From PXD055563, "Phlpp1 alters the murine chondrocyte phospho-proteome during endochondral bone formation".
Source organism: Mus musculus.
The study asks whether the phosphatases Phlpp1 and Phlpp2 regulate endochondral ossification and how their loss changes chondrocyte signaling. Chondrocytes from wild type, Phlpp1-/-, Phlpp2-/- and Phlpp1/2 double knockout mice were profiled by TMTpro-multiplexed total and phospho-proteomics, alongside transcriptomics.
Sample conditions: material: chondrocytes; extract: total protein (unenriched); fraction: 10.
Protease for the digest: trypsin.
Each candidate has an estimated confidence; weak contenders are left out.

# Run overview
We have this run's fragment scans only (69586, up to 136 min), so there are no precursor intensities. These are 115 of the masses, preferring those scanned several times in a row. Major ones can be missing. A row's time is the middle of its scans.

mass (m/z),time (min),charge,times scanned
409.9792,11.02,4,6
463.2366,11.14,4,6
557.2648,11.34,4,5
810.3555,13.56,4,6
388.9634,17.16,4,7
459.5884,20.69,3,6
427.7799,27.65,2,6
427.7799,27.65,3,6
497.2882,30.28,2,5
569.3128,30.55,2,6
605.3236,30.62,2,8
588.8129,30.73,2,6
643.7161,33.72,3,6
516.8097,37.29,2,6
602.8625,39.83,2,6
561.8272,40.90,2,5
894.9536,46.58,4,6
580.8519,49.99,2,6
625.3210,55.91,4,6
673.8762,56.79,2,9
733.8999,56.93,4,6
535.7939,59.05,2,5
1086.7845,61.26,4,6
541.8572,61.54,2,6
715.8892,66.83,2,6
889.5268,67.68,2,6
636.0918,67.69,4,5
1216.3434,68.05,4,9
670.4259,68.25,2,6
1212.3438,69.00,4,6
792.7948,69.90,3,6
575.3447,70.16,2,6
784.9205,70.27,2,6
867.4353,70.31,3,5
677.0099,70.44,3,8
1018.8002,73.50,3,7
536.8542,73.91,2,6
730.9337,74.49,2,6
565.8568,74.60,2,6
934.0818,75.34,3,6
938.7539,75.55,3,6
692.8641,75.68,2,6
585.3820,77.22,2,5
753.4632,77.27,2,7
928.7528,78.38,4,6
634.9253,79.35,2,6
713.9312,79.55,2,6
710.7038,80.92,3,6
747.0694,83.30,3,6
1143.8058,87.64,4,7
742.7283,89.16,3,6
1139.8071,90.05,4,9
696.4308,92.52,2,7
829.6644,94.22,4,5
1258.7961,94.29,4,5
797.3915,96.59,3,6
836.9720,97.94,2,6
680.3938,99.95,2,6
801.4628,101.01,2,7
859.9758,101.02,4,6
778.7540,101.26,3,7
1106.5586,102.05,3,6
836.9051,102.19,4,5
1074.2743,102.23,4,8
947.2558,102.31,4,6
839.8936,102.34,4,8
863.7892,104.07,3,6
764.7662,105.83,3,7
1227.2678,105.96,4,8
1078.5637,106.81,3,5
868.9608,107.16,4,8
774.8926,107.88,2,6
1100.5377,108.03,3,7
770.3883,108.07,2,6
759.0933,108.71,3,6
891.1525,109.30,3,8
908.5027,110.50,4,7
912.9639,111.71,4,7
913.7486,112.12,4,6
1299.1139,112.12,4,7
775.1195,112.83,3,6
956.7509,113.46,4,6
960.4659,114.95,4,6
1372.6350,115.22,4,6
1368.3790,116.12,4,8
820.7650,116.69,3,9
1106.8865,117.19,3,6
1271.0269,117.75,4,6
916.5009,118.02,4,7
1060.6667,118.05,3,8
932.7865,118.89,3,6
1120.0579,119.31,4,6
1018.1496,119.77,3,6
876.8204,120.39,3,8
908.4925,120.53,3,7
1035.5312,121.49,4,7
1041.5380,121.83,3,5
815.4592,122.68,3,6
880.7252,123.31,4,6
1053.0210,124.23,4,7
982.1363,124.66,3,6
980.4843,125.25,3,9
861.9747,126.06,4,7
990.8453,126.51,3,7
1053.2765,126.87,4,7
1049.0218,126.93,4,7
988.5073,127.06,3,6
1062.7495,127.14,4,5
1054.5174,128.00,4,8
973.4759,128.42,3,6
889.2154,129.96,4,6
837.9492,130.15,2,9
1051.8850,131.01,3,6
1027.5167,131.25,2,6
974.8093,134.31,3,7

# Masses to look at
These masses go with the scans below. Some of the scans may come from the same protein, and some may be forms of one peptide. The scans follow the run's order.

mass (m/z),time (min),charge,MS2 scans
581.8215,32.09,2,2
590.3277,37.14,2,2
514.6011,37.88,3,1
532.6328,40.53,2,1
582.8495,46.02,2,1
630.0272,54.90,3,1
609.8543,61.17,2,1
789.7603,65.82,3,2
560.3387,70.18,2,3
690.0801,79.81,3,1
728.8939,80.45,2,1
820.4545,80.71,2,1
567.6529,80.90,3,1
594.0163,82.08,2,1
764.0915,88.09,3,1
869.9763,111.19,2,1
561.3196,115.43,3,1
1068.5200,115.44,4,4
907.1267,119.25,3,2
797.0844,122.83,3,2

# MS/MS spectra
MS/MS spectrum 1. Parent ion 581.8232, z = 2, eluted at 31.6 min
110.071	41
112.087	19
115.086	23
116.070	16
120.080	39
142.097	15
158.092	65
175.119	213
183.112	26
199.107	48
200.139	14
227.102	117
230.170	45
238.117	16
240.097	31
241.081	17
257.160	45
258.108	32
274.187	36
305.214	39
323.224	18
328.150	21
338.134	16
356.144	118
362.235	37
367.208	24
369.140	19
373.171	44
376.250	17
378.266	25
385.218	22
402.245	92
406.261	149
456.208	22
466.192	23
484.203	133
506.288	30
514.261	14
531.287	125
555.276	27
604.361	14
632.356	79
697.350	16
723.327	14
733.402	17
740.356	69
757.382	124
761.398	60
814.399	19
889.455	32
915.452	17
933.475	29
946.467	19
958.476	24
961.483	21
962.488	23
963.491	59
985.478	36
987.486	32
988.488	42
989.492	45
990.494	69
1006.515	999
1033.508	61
Matched peaks: 175.119 [y1], 406.261 [b1], 484.203 [int(PEEQ)], 531.287 [y4], 757.382 [y6], 356.144 [int(PEE)], 402.245 [y3], 632.356 [b3], 740.356 [y6-NH3], 158.092 [y1-NH3], 761.398 [b4], 257.160 [y2-NH3], 305.214 [tag ion], 274.187 [y2], 889.455 [b5], 378.266 [a1], 385.218 [y3-NH3], 112.087 [Imm-R-NH3], 733.402 [a4], 338.134 [int(PEE-H2O)], 604.361 [a3], 514.261 [y4-NH3]
ID: [TMTpro]-TPEEQVR (prob. 0.99)

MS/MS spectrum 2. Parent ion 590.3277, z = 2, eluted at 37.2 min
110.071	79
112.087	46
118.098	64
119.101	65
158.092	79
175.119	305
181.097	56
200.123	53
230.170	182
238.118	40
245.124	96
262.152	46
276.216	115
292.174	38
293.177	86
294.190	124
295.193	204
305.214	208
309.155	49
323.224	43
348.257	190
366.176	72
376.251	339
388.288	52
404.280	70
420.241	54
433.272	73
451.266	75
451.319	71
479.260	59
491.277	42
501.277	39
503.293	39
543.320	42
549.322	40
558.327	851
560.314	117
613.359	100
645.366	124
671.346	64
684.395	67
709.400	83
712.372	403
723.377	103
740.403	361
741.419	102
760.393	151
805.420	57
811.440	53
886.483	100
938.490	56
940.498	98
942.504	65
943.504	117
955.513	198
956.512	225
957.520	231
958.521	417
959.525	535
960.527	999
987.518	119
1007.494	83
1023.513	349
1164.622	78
Matched peaks: 558.327 [precursor-CH4SO++], 740.403 [y8-CH4SO], 376.251 [b1], 175.119 [y1], 305.214 [tag ion], 348.257 [a1], 987.518 [b8-H2O], 560.314 [y6], 741.419 [b6-CH4SO], 613.359 [b4-CH4SO], 245.124 [y2-NH3], 158.092 [y1-NH3], 684.395 [b5-CH4SO], 805.420 [b6], 112.087 [Imm-R-NH3], 262.152 [y2], 503.293 [y5]
ID: [TMTpro]-APM[Oxidation]GAGISR (prob. 0.90)

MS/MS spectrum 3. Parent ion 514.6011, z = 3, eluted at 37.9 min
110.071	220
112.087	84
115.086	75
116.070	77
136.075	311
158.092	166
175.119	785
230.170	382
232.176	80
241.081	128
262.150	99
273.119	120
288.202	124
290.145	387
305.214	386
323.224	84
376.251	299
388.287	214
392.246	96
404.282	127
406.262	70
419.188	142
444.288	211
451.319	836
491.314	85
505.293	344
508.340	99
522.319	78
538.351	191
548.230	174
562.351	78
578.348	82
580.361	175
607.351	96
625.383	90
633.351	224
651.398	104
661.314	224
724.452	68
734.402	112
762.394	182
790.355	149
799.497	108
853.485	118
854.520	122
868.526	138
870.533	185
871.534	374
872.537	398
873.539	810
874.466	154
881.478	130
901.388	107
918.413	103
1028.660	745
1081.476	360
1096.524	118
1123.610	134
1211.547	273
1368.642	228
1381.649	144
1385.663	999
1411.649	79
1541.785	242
Matched peaks: 175.119 [y1], 290.145 [y2], 305.214 [tag ion], 1081.476 [y8], 136.075 [Imm-Y], 1541.785 [precursor], 661.314 [y5], 548.230 [y4], 158.092 [y1-NH3], 790.355 [y6], 419.188 [y3], 1123.610 [b6], 881.478 [b4], 273.119 [y2-NH3], 853.485 [a4], 901.388 [y7-NH3], 918.413 [y7], 607.351 [b2-NH3], 112.087 [Imm-R-NH3]
ID: [TMTpro]-RYQEIEEDR (prob. 0.99)

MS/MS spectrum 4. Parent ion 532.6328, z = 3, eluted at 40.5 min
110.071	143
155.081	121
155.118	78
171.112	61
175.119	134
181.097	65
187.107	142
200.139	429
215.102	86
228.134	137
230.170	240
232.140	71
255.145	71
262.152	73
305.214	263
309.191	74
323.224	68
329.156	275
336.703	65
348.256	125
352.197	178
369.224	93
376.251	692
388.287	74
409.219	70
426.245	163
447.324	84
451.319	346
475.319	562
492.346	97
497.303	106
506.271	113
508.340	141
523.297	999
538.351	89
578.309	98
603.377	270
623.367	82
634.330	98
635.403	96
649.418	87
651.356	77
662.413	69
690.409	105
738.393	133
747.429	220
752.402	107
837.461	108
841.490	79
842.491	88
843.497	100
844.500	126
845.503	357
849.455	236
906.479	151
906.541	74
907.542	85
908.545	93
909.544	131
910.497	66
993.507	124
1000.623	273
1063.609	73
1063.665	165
Matched peaks: 523.297 [y5], 376.251 [b1], 475.319 [b2], 200.139 [int(VQ-CO)], 603.377 [b3], 305.214 [tag ion], 849.455 [y8], 747.429 [b5], 352.197 [y3-NH3], 426.245 [y4], 906.479 [y9], 228.134 [int(VQ)], 175.119 [y1], 348.256 [a1], 993.507 [y10], 155.081 [int(GP)], 506.271 [y5-NH3], 752.402 [y7], 690.409 [b4], 634.330 [y6-NH3], 369.224 [y3], 447.324 [a2], 651.356 [y6], 262.152 [y5++], 255.145 [y2-NH3], 409.219 [y4-NH3], 662.413 [a4]
ID: [TMTpro]-AVQSGPTQPGPPR (prob. 0.99)

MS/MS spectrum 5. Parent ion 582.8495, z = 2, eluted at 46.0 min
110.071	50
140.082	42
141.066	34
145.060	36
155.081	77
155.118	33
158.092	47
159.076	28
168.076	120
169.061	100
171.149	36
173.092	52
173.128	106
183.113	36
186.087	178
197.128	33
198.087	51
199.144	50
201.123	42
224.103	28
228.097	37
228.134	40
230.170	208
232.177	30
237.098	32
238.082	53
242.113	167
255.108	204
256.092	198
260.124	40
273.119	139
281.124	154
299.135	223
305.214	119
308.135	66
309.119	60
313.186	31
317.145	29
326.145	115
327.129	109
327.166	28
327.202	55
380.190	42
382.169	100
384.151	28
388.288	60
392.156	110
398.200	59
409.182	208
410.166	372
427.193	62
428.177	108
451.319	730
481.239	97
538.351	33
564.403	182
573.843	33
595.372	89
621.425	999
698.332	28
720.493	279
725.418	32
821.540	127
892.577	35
Matched peaks: 621.425 [y3], 451.319 [y1], 720.493 [y4], 255.108 [b3-H2O], 256.092 [b3-NH3], 564.403 [y2], 186.087 [b2], 242.113 [int(SAT-H2O)], 273.119 [b3], 821.540 [y5], 168.076 [b2-H2O], 305.214 [tag ion], 326.145 [b4-H2O], 327.129 [b4-NH3], 428.177 [b5-NH3], 173.128 [int(TV-CO)], 169.061 [b2-NH3], 155.081 [int(AT-H2O)], 427.193 [b5-H2O], 173.092 [int(AT)], 158.092 [a2], 201.123 [int(TV)], 260.124 [int(SAT)], 145.060 [int(GS)], 183.113 [int(TV-H2O)], 892.577 [y6], 141.066 [int(SA-H2O)], 573.843 [precursor-H2O++], 317.145 [int(GSAT)], 159.076 [int(SA)]
ID: QGSATVGLK[TMTpro] (prob. 0.99)

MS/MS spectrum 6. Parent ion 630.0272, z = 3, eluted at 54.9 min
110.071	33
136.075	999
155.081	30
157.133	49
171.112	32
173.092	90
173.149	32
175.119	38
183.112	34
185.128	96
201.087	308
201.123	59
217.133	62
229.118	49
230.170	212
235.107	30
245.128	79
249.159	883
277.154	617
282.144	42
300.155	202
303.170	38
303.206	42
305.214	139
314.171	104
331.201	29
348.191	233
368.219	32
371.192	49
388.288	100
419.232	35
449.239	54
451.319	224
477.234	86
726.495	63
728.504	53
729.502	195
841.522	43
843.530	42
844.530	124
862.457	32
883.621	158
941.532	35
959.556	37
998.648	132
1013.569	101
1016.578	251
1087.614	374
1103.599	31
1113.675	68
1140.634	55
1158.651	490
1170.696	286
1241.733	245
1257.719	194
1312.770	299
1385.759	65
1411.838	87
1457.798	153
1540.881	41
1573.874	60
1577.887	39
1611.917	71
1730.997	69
Matched peaks: 136.075 [Imm-Y], 249.159 [a2], 277.154 [b2], 201.087 [int(AE)], 1312.770 [y7], 1170.696 [y5], 1241.733 [y6], 348.191 [b3], 451.319 [y1], 300.155 [int(AEV)], 883.621 [y2], 305.214 [tag ion], 998.648 [y3], 314.171 [int(LAE)], 185.128 [int(LA)], 173.092 [int(AE-CO)], 1411.838 [y8], 477.234 [b4], 1611.917 [y10], 1113.675 [y4], 201.123 [int(EV-CO)], 449.239 [a4], 371.192 [int(AEVA)], 229.118 [int(EV)], 157.133 [int(LA-CO)], 282.144 [int(AEV-H2O)], 1540.881 [y9], 171.112 [int(VA)]
ID: YLAEVAAGDDK[TMTpro]K[TMTpro] (prob. 0.99)

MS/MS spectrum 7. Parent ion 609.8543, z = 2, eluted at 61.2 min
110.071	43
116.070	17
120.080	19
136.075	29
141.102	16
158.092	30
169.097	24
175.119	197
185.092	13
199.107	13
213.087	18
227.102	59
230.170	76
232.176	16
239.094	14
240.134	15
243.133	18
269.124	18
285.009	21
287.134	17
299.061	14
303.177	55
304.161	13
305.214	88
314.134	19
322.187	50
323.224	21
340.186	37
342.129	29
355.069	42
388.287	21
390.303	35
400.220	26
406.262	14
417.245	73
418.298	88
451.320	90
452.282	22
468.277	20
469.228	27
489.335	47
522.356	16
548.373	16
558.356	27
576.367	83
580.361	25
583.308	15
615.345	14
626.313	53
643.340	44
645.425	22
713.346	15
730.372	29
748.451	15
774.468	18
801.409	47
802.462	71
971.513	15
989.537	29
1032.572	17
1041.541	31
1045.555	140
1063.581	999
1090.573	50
Matched peaks: 175.119 [y1], 418.298 [b1], 305.214 [tag ion], 576.367 [b3], 417.245 [y3], 802.462 [b5], 626.313 [y5-NH3], 489.335 [b2], 801.409 [y7], 643.340 [y5], 340.186 [int(PEL)], 390.303 [a1], 158.092 [y1-NH3], 730.372 [y6], 469.228 [int(PELE)], 558.356 [b3-H2O], 400.220 [y3-NH3], 314.134 [int(SPE)], 774.468 [a5], 287.134 [y2-NH3], 548.373 [a3], 713.346 [y6-NH3], 304.161 [y2]
ID: [TMTpro]-LASPELER (prob. 0.99)

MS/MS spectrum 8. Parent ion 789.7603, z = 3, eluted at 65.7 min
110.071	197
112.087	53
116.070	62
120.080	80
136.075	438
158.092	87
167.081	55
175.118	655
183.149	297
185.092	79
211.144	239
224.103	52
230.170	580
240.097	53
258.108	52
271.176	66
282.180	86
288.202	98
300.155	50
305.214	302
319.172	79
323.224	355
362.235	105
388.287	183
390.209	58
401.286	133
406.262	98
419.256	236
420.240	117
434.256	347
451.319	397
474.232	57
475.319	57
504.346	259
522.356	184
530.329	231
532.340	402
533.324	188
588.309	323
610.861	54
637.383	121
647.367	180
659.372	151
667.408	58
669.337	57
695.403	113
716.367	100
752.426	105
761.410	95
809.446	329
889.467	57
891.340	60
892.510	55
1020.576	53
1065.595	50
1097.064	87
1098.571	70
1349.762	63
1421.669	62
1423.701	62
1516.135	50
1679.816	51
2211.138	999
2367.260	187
Matched peaks: 175.118 [y1], 434.256 [b1], 305.214 [tag ion], 530.329 [y4], 533.324 [b2], 2367.260 [precursor], 647.367 [b3], 659.372 [y5], 401.286 [y3], 406.262 [a1], 288.202 [y2], 761.410 [b4], 158.092 [y1-NH3], 271.176 [y2-NH3], 1349.762 [y8], 889.467 [b5], 610.861 [y7++], 112.087 [Imm-R-NH3]
ID: [TMTpro]-EVNNQEEK[TMTpro]EEELLR (prob. 0.99)

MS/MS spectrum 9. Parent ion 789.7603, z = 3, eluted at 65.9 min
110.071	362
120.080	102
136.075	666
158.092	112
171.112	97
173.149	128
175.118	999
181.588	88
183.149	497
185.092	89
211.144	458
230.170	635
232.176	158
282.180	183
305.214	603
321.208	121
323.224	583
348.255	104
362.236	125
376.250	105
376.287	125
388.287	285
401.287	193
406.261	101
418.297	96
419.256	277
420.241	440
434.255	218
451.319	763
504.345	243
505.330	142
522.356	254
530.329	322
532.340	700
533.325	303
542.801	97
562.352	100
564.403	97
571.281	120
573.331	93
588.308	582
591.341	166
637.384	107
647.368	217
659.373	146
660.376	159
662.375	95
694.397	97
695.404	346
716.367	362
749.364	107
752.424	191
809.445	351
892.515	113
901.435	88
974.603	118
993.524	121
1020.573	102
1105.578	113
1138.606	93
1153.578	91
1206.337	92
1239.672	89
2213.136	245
The same precursor as scan 8 and at about the same time. Shared peaks include that scan's b1, b2, b3, y1, y3, y4 and y5.
Matched peaks: 175.118 [y1], 305.214 [tag ion], 530.329 [y4], 533.325 [b2], 434.255 [b1], 647.368 [b3], 401.287 [y3], 659.373 [y5], 505.330 [a2], 158.092 [y1-NH3], 406.261 [a1]
ID: [TMTpro]-EVNNQEEK[TMTpro]EEELLR (prob. 0.99)

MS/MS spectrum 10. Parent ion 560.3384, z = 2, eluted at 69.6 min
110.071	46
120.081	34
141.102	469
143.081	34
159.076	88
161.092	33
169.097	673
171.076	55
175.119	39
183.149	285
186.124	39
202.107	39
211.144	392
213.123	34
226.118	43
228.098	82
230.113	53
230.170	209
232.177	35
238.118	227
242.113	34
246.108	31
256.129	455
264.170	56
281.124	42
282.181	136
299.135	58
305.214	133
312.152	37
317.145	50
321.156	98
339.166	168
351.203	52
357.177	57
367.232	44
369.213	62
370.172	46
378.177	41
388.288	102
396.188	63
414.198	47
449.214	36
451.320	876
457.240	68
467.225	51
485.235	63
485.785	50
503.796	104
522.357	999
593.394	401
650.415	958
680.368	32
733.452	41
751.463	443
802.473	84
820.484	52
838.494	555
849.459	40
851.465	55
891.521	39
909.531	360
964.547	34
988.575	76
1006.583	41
Matched peaks: no ion series assigned
ID: not identified

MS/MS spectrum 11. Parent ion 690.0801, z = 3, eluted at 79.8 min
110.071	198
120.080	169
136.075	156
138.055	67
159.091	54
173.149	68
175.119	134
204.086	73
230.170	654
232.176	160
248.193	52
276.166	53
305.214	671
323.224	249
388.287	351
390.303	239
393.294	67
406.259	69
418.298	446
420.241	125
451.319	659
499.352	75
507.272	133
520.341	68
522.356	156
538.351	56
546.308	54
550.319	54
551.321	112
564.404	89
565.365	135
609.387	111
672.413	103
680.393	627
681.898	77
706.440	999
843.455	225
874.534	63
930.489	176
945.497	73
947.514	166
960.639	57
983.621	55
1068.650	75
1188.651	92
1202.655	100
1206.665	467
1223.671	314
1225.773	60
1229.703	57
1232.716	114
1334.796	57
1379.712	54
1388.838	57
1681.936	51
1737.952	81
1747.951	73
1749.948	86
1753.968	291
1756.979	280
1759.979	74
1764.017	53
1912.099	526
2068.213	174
Matched peaks: 706.440 [y4], 305.214 [tag ion], 451.319 [y1], 680.393 [b3], 418.298 [b1], 390.303 [a1], 843.455 [b4], 930.489 [b5], 2068.213 [precursor], 120.080 [Imm-F], 136.075 [Imm-Y], 522.356 [y2], 565.365 [b2], 609.387 [y3], 681.898 [b6++], 1225.773 [y6], 1388.838 [y7]
ID: [TMTpro]-LFDYSK[TMTpro]PSAK[TMTpro] (prob. 0.99)

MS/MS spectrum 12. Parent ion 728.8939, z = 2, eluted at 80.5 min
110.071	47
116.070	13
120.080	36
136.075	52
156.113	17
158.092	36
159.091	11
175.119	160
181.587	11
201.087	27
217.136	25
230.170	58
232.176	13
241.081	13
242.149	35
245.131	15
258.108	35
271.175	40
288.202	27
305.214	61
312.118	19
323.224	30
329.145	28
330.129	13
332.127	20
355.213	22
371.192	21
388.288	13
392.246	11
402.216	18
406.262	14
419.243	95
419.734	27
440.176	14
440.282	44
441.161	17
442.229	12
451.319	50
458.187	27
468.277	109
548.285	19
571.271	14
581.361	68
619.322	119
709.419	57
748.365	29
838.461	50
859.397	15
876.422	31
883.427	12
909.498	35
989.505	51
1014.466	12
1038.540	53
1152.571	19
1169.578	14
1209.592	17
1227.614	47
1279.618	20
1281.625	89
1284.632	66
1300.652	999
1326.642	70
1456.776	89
Matched peaks: 175.119 [y1], 619.322 [y5], 468.277 [b1], 419.243 [y3], 1456.776 [precursor], 581.361 [b2], 305.214 [tag ion], 709.419 [b3], 1038.540 [b6], 136.075 [Imm-Y], 989.505 [y8], 838.461 [b4], 440.282 [a1], 271.175 [y2-NH3], 158.092 [y1-NH3], 909.498 [b5], 876.422 [y7], 748.365 [y6], 329.145 [int(QEA)], 288.202 [y2], 458.187 [int(QEAE)], 371.192 [int(IQE)], 332.127 [int(AEM)], 548.285 [y4], 312.118 [int(EAE-H2O)], 402.216 [y3-NH3], 859.397 [y7-NH3], 1169.578 [b7], 330.129 [int(EAE)], 442.229 [int(IQEA)]
ID: [TMTpro]-YIQEAEMLR (prob. 0.99)

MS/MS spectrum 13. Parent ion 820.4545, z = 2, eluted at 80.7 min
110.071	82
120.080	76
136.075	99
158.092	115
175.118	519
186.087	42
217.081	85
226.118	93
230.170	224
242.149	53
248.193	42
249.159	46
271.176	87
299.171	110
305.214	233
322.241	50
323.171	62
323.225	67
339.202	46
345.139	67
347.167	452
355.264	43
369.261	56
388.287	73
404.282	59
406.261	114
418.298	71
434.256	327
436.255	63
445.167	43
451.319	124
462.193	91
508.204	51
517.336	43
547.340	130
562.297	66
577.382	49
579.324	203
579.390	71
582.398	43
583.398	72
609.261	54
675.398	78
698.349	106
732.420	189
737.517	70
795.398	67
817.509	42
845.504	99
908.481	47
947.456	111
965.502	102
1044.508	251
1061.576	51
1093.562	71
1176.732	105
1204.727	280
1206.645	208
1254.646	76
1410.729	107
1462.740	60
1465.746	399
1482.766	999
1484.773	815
Matched peaks: 175.118 [y1], 434.256 [b1], 305.214 [tag ion], 1206.645 [y10], 579.324 [y4], 732.420 [b4], 547.340 [b2], 158.092 [y1-NH3], 406.261 [a1], 299.171 [int(IQG)], 965.502 [y8], 845.504 [b5], 136.075 [Imm-Y], 271.176 [y2-NH3], 675.398 [b3], 1093.562 [y9], 345.139 [int(SEQ)], 795.398 [y6], 562.297 [y4-NH3], 508.204 [int(SEQY)], 1061.576 [b7], 908.481 [y7], 817.509 [a5]
ID: [TMTpro]-EIQGISEQYLR (prob. 0.99)

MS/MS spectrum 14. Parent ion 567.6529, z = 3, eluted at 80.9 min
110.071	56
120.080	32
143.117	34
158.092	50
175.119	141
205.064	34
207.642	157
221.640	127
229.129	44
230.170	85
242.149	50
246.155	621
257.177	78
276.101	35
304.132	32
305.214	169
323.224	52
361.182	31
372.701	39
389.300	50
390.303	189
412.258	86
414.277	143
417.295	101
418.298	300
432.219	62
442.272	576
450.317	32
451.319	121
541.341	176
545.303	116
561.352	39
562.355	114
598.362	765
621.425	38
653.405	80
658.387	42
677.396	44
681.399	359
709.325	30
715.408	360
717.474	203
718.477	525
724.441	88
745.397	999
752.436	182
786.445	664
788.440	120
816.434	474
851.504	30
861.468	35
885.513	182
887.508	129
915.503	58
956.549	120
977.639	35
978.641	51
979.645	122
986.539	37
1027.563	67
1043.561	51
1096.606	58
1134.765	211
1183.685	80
Matched peaks: 745.397 [b4], 598.362 [b3], 786.445 [y8], 246.155 [y2], 442.272 [b1], 816.434 [b5], 715.408 [y7], 681.399 [b4-CH4SO], 885.513 [y9], 752.436 [b5-CH4SO], 541.341 [b2], 305.214 [tag ion], 414.277 [a1], 175.119 [y1], 887.508 [a6], 221.640 [b1++], 956.549 [y10], 788.440 [a5], 545.303 [y5], 432.219 [y4], 1096.606 [y12-CH4SO], 915.503 [b6], 110.071 [Imm-H], 1043.561 [b8], 158.092 [y1-NH3], 242.149 [int(AVA)], 229.129 [y2-NH3], 658.387 [y6], 986.539 [b7], 276.101 [int(GM[Oxidation]A)], 205.064 [int(GM[Oxidation])], 304.132 [int(VGM[Oxidation])], 361.182 [y3], 851.504 [b6-CH4SO]
ID: [TMTpro]-HVGM[Oxidation]AVAGLLADAR (prob. 0.99)

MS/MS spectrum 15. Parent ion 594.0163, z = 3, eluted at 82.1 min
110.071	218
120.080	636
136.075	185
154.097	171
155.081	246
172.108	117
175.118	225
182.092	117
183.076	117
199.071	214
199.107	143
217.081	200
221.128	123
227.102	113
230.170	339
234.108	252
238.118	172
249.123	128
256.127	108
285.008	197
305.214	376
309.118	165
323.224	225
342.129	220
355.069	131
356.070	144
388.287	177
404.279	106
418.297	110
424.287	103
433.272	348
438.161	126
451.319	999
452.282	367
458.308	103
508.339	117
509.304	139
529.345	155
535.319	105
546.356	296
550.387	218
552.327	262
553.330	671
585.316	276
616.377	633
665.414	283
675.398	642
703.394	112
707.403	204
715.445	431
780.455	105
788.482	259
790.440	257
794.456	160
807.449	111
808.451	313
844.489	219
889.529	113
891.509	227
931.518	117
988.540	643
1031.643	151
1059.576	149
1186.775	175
Matched peaks: 451.319 [y1], 553.330 [y7++], 675.398 [b3], 305.214 [tag ion], 433.272 [b1], 546.356 [b2], 665.414 [y3], 788.482 [b4], 891.509 [y5], 342.129 [int(PED)], 550.387 [y2], 794.456 [y4], 889.529 [b5]
ID: [TMTpro]-QIELTPEDVK[TMTpro] (prob. 0.99)

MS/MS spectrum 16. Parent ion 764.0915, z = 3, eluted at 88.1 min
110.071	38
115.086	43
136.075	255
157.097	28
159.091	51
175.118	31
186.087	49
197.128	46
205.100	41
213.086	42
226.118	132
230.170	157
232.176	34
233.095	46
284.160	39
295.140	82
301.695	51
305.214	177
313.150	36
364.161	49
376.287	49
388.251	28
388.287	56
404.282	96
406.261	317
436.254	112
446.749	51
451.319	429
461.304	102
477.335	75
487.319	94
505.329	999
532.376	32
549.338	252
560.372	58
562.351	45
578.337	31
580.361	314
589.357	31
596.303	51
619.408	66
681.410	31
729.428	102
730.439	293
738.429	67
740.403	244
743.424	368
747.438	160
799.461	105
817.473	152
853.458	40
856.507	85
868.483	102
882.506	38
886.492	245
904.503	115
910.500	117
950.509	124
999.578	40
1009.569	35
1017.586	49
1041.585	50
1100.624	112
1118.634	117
Matched peaks: 505.329 [b2], 451.319 [y1], 743.424 [y3], 406.261 [b1], 580.361 [y2], 730.439 [b4], 136.075 [Imm-Y], 886.492 [b6-H2O], 305.214 [tag ion], 817.473 [b5], 226.118 [int(PQ)], 1118.634 [b8], 904.503 [b6], 1100.624 [b8-H2O], 799.461 [b5-H2O], 487.319 [b2-H2O], 856.507 [y4], 295.140 [int(PQS-H2O)], 477.335 [a2], 1041.585 [y6], 1017.586 [b7], 186.087 [int(GQ)], 197.128 [int(VP)], 233.095 [int(TM)], 562.351 [y2-H2O], 205.100 [int(TM-CO)], 999.578 [b7-H2O], 313.150 [int(PQS)]
ID: [TMTpro]-TVPQSSLTMGQLYEK[TMTpro] (prob. 0.99)

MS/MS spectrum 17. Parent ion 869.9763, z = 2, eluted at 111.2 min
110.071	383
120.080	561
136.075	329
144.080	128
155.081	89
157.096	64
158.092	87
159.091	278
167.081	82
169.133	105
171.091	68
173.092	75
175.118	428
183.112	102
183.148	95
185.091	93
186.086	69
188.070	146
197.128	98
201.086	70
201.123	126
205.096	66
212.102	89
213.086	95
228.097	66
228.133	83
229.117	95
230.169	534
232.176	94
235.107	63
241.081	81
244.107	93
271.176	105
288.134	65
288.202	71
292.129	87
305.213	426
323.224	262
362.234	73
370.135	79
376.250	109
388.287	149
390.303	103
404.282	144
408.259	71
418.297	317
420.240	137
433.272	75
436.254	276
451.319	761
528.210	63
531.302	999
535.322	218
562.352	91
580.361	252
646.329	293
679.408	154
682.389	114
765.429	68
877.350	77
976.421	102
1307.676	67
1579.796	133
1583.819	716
Matched peaks: 531.302 [y4], 120.080 [Imm-F], 175.118 [y1], 305.213 [tag ion], 646.329 [y5], 159.091 [Imm-W], 679.408 [b4], 271.176 [y2-NH3], 158.092 [y1-NH3], 433.272 [b2], 362.234 [b1], 288.202 [y2]
ID: [TMTpro]-GAFVVSLDDGWIR (prob. 0.99)

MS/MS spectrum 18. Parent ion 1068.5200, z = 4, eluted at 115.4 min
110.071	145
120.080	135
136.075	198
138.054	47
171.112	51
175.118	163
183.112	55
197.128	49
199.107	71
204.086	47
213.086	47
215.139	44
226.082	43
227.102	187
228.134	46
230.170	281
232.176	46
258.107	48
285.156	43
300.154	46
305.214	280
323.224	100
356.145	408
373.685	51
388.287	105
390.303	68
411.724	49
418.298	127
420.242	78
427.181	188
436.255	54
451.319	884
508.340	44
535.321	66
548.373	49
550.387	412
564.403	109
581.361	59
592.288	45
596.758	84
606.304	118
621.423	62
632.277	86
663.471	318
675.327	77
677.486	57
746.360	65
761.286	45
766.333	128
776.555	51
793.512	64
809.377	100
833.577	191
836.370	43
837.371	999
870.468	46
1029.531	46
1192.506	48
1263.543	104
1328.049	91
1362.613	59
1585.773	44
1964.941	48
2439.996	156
Matched peaks: 837.371 [b5], 451.319 [y1], 550.387 [y2], 356.145 [int(PEE)], 663.471 [y3], 305.214 [tag ion], 833.577 [y5], 427.181 [int(APEE)], 227.102 [int(PE)], 2439.996 [b19], 766.333 [b4], 606.304 [b3], 1263.543 [b9], 809.377 [a5], 420.242 [b1], 199.107 [int(PE-CO)], 1362.613 [b10], 171.112 [int(AV)], 776.555 [y4], 1192.506 [b8], 300.154 [int(EAV)], 228.134 [int(NI)], 285.156 [int(NIG)]
ID: [TMTpro]-DADC[Carbamidomethyl]APEEAVMIGDDC[Carbamidomethyl]RDDVDGAQNIGMLGILVK[TMTpro] (prob. 0.90)

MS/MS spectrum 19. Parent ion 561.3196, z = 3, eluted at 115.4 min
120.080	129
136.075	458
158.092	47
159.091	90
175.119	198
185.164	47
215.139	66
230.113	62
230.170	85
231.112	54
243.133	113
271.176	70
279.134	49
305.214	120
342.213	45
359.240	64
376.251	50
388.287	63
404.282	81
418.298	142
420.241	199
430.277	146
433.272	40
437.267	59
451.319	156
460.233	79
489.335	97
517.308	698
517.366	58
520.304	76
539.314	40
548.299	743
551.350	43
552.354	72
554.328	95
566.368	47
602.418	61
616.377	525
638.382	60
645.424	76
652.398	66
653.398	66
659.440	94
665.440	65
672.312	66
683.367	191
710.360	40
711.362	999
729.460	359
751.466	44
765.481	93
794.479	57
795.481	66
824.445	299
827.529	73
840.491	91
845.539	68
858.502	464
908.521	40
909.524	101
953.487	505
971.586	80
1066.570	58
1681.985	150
Matched peaks: 711.362 [b3], 548.299 [b2], 517.308 [y5], 616.377 [y6], 953.487 [b5], 858.502 [y8], 136.075 [Imm-Y], 729.460 [y7], 824.445 [b4], 420.241 [b1], 175.119 [y1], 683.367 [a3], 430.277 [y4], 305.214 [tag ion], 243.133 [int(LE)], 840.491 [y8-H2O], 971.586 [y9], 520.304 [a2], 271.176 [y2-NH3], 215.139 [int(LE-CO)], 359.240 [y3], 230.113 [int(SAA)], 1066.570 [b6], 158.092 [y1-NH3], 342.213 [y3-NH3]
ID: [TMTpro]-DQYLELVSAALR (prob. 0.99)

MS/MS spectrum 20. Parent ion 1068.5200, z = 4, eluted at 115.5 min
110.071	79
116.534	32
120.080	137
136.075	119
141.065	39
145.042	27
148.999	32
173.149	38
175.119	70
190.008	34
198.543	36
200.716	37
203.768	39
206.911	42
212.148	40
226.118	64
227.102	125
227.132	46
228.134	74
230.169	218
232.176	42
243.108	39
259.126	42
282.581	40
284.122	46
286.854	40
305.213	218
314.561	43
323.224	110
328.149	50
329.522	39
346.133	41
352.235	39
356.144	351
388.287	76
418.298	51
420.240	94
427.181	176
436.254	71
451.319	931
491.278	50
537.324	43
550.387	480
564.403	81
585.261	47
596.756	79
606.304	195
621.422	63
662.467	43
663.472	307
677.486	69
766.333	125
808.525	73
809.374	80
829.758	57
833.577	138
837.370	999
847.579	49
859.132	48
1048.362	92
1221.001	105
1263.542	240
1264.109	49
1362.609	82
Same precursor as scan 18 and at about the same time. Shared peaks include that scan's b4, b5, b9, b10, y1, y2, y3 and y5.
Matched peaks: 837.370 [b5], 451.319 [y1], 550.387 [y2], 356.144 [int(PEE)], 663.472 [y3], 1263.542 [b9], 305.213 [tag ion], 606.304 [b3], 427.181 [int(APEE)], 833.577 [y5], 766.333 [b4], 227.102 [int(PE)], 420.240 [b1], 1362.609 [b10], 809.374 [a5], 228.134 [int(NI)], 491.278 [b2], 243.108 [int(QN)]
ID: [TMTpro]-DADC[Carbamidomethyl]APEEAVMIGDDC[Carbamidomethyl]RDDVDGAQNIGMLGILVK[TMTpro] (prob. 0.90)

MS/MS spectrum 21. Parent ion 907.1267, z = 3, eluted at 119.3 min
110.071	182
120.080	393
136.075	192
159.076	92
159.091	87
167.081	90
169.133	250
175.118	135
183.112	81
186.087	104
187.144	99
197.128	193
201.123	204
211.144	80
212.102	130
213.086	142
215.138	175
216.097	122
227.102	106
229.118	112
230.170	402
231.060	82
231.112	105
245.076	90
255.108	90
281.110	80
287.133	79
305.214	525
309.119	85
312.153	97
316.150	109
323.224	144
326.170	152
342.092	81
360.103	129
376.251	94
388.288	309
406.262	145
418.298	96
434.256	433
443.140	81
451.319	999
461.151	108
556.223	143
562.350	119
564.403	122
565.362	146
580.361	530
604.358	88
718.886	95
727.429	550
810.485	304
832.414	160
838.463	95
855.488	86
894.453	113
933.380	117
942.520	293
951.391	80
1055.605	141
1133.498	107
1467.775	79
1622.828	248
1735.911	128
Matched peaks: 451.319 [y1], 727.429 [y3], 580.361 [y2], 305.214 [tag ion], 120.080 [Imm-F], 942.520 [y5], 197.128 [b2-H2O], 215.138 [b2], 326.170 [b3-H2O], 556.223 [b5-H2O], 1055.605 [y6], 360.103 [int(EDD)], 562.350 [y2-H2O], 933.380 [b8-H2O], 461.151 [int(TEDD)], 1133.498 [b10-H2O], 187.144 [a2], 838.463 [y4-NH3], 604.358 [y8-H2O++], 855.488 [y4], 342.092 [int(EDD-H2O)], 951.391 [b8]
ID: LTEDDETFLSANASAVLSQFEK[TMTpro] (prob. 0.90)

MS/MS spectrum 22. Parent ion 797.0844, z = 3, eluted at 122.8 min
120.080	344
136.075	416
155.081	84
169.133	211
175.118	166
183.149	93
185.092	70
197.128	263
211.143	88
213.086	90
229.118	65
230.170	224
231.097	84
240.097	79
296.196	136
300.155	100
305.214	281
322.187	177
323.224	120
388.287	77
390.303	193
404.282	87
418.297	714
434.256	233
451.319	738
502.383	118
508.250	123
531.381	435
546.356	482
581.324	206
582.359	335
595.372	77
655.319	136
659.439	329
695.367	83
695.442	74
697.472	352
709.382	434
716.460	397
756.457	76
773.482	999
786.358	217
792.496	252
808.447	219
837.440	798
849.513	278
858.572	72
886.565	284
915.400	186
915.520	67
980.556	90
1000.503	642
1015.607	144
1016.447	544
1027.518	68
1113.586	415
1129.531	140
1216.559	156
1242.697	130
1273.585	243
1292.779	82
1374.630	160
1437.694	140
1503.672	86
Matched peaks: 773.482 [b5], 418.297 [b1], 1016.447 [y8], 531.381 [b2], 716.460 [b4], 120.080 [Imm-F], 659.439 [b3], 886.565 [b6], 305.214 [tag ion], 1273.585 [y11], 786.358 [y6], 390.303 [a1], 915.400 [y7], 322.187 [y2], 175.118 [y1], 1374.630 [y12], 1216.559 [y10], 1015.607 [b7], 1129.531 [y9], 655.319 [y5], 1242.697 [b10-H2O], 508.250 [y4], 300.155 [int(GIE)], 213.086 [int(ET-H2O)], 1503.672 [y13], 231.097 [int(ET)], 756.457 [b5-NH3], 858.572 [a6]
ID: [TMTpro]-LLQGGIETGSITEMFGEFR (prob. 0.99)

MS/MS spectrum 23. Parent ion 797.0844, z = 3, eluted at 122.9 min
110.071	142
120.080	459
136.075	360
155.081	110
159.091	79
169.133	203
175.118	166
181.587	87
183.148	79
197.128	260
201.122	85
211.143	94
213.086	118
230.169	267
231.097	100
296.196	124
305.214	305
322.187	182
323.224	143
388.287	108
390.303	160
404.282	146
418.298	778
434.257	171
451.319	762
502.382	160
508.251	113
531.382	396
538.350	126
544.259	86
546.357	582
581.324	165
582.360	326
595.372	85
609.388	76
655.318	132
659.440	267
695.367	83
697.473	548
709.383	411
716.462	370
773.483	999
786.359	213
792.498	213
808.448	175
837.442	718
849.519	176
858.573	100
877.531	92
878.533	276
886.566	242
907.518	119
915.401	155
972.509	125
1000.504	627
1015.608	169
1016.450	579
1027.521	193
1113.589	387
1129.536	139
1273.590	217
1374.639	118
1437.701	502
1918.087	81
Same precursor as scan 22 and at about the same time. The peaks in common include scan 22's y4, y5, y6, y7, y8, y9, y11 and y12.
Matched peaks: 773.483 [b5], 418.298 [b1], 1016.450 [y8], 120.080 [Imm-F], 531.382 [b2], 716.462 [b4], 305.214 [tag ion], 659.440 [b3], 886.566 [b6], 1273.590 [y11], 786.359 [y6], 322.187 [y2], 1015.608 [b7], 175.118 [y1], 390.303 [a1], 915.401 [y7], 1129.536 [y9], 655.318 [y5], 1374.639 [y12], 508.251 [y4], 858.573 [a6]
ID: [TMTpro]-LLQGGIETGSITEMFGEFR (prob. 0.99)

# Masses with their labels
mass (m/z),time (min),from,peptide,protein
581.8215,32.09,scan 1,[TMTpro]-TPEEQVR,Noa1
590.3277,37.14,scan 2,[TMTpro]-APM[Oxidation]GAGISR,Pgm2
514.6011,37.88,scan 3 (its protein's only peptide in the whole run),[TMTpro]-RYQEIEEDR,Ccdc9 (or a close relative) (rests on one peptide)
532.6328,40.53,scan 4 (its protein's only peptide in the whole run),[TMTpro]-AVQSGPTQPGPPR,Phf23 (rests on one peptide)
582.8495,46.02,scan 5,QGSATVGLK[TMTpro],Psma1
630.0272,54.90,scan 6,YLAEVAAGDDK[TMTpro]K[TMTpro],Ywhaz
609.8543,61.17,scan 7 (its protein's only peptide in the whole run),[TMTpro]-LASPELER,Jund (or a close relative) (rests on one peptide)
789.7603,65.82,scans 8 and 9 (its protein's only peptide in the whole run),[TMTpro]-EVNNQEEK[TMTpro]EEELLR,Uimc1 (rests on one peptide)
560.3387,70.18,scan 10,unknown,-
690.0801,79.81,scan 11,[TMTpro]-LFDYSK[TMTpro]PSAK[TMTpro],Cstf1
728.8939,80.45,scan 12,[TMTpro]-YIQEAEMLR,Cstf1
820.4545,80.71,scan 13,[TMTpro]-EIQGISEQYLR,Xrn1
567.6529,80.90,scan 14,[TMTpro]-HVGM[Oxidation]AVAGLLADAR,Psma3
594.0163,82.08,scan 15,[TMTpro]-QIELTPEDVK[TMTpro],Noa1
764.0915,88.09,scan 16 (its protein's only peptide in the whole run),[TMTpro]-TVPQSSLTMGQLYEK[TMTpro],Gabarapl2 (rests on one peptide)
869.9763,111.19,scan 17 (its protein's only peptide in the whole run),[TMTpro]-GAFVVSLDDGWIR,Dhx57 (rests on one peptide)
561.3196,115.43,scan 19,[TMTpro]-DQYLELVSAALR,Noa1
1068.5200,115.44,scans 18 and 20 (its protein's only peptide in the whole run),[TMTpro]-DADC[Carbamidomethyl]APEEAVMIGDDC[Carbamidomethyl]RDDVDGAQNIGMLGILVK[TMTpro],Hdhd2 (rests on one peptide)
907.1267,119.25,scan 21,LTEDDETFLSANASAVLSQFEK[TMTpro],Lzic
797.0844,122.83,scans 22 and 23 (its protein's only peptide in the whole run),[TMTpro]-LLQGGIETGSITEMFGEFR,Rad51 (rests on one peptide)

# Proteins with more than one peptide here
- Scans 1, 15 and 19: 3 peptides of Nitric oxide-associated protein 1 (Noa1, Q9JJG9). These scans cover residues 81-87, 200-211 and 481-490 of its 693 residues.
- Scans 11 and 12: 2 peptides of Cleavage stimulation factor subunit 1 (Cstf1, Q99LC2). These scans cover residues 199-208 and 213-221 of its 431 residues.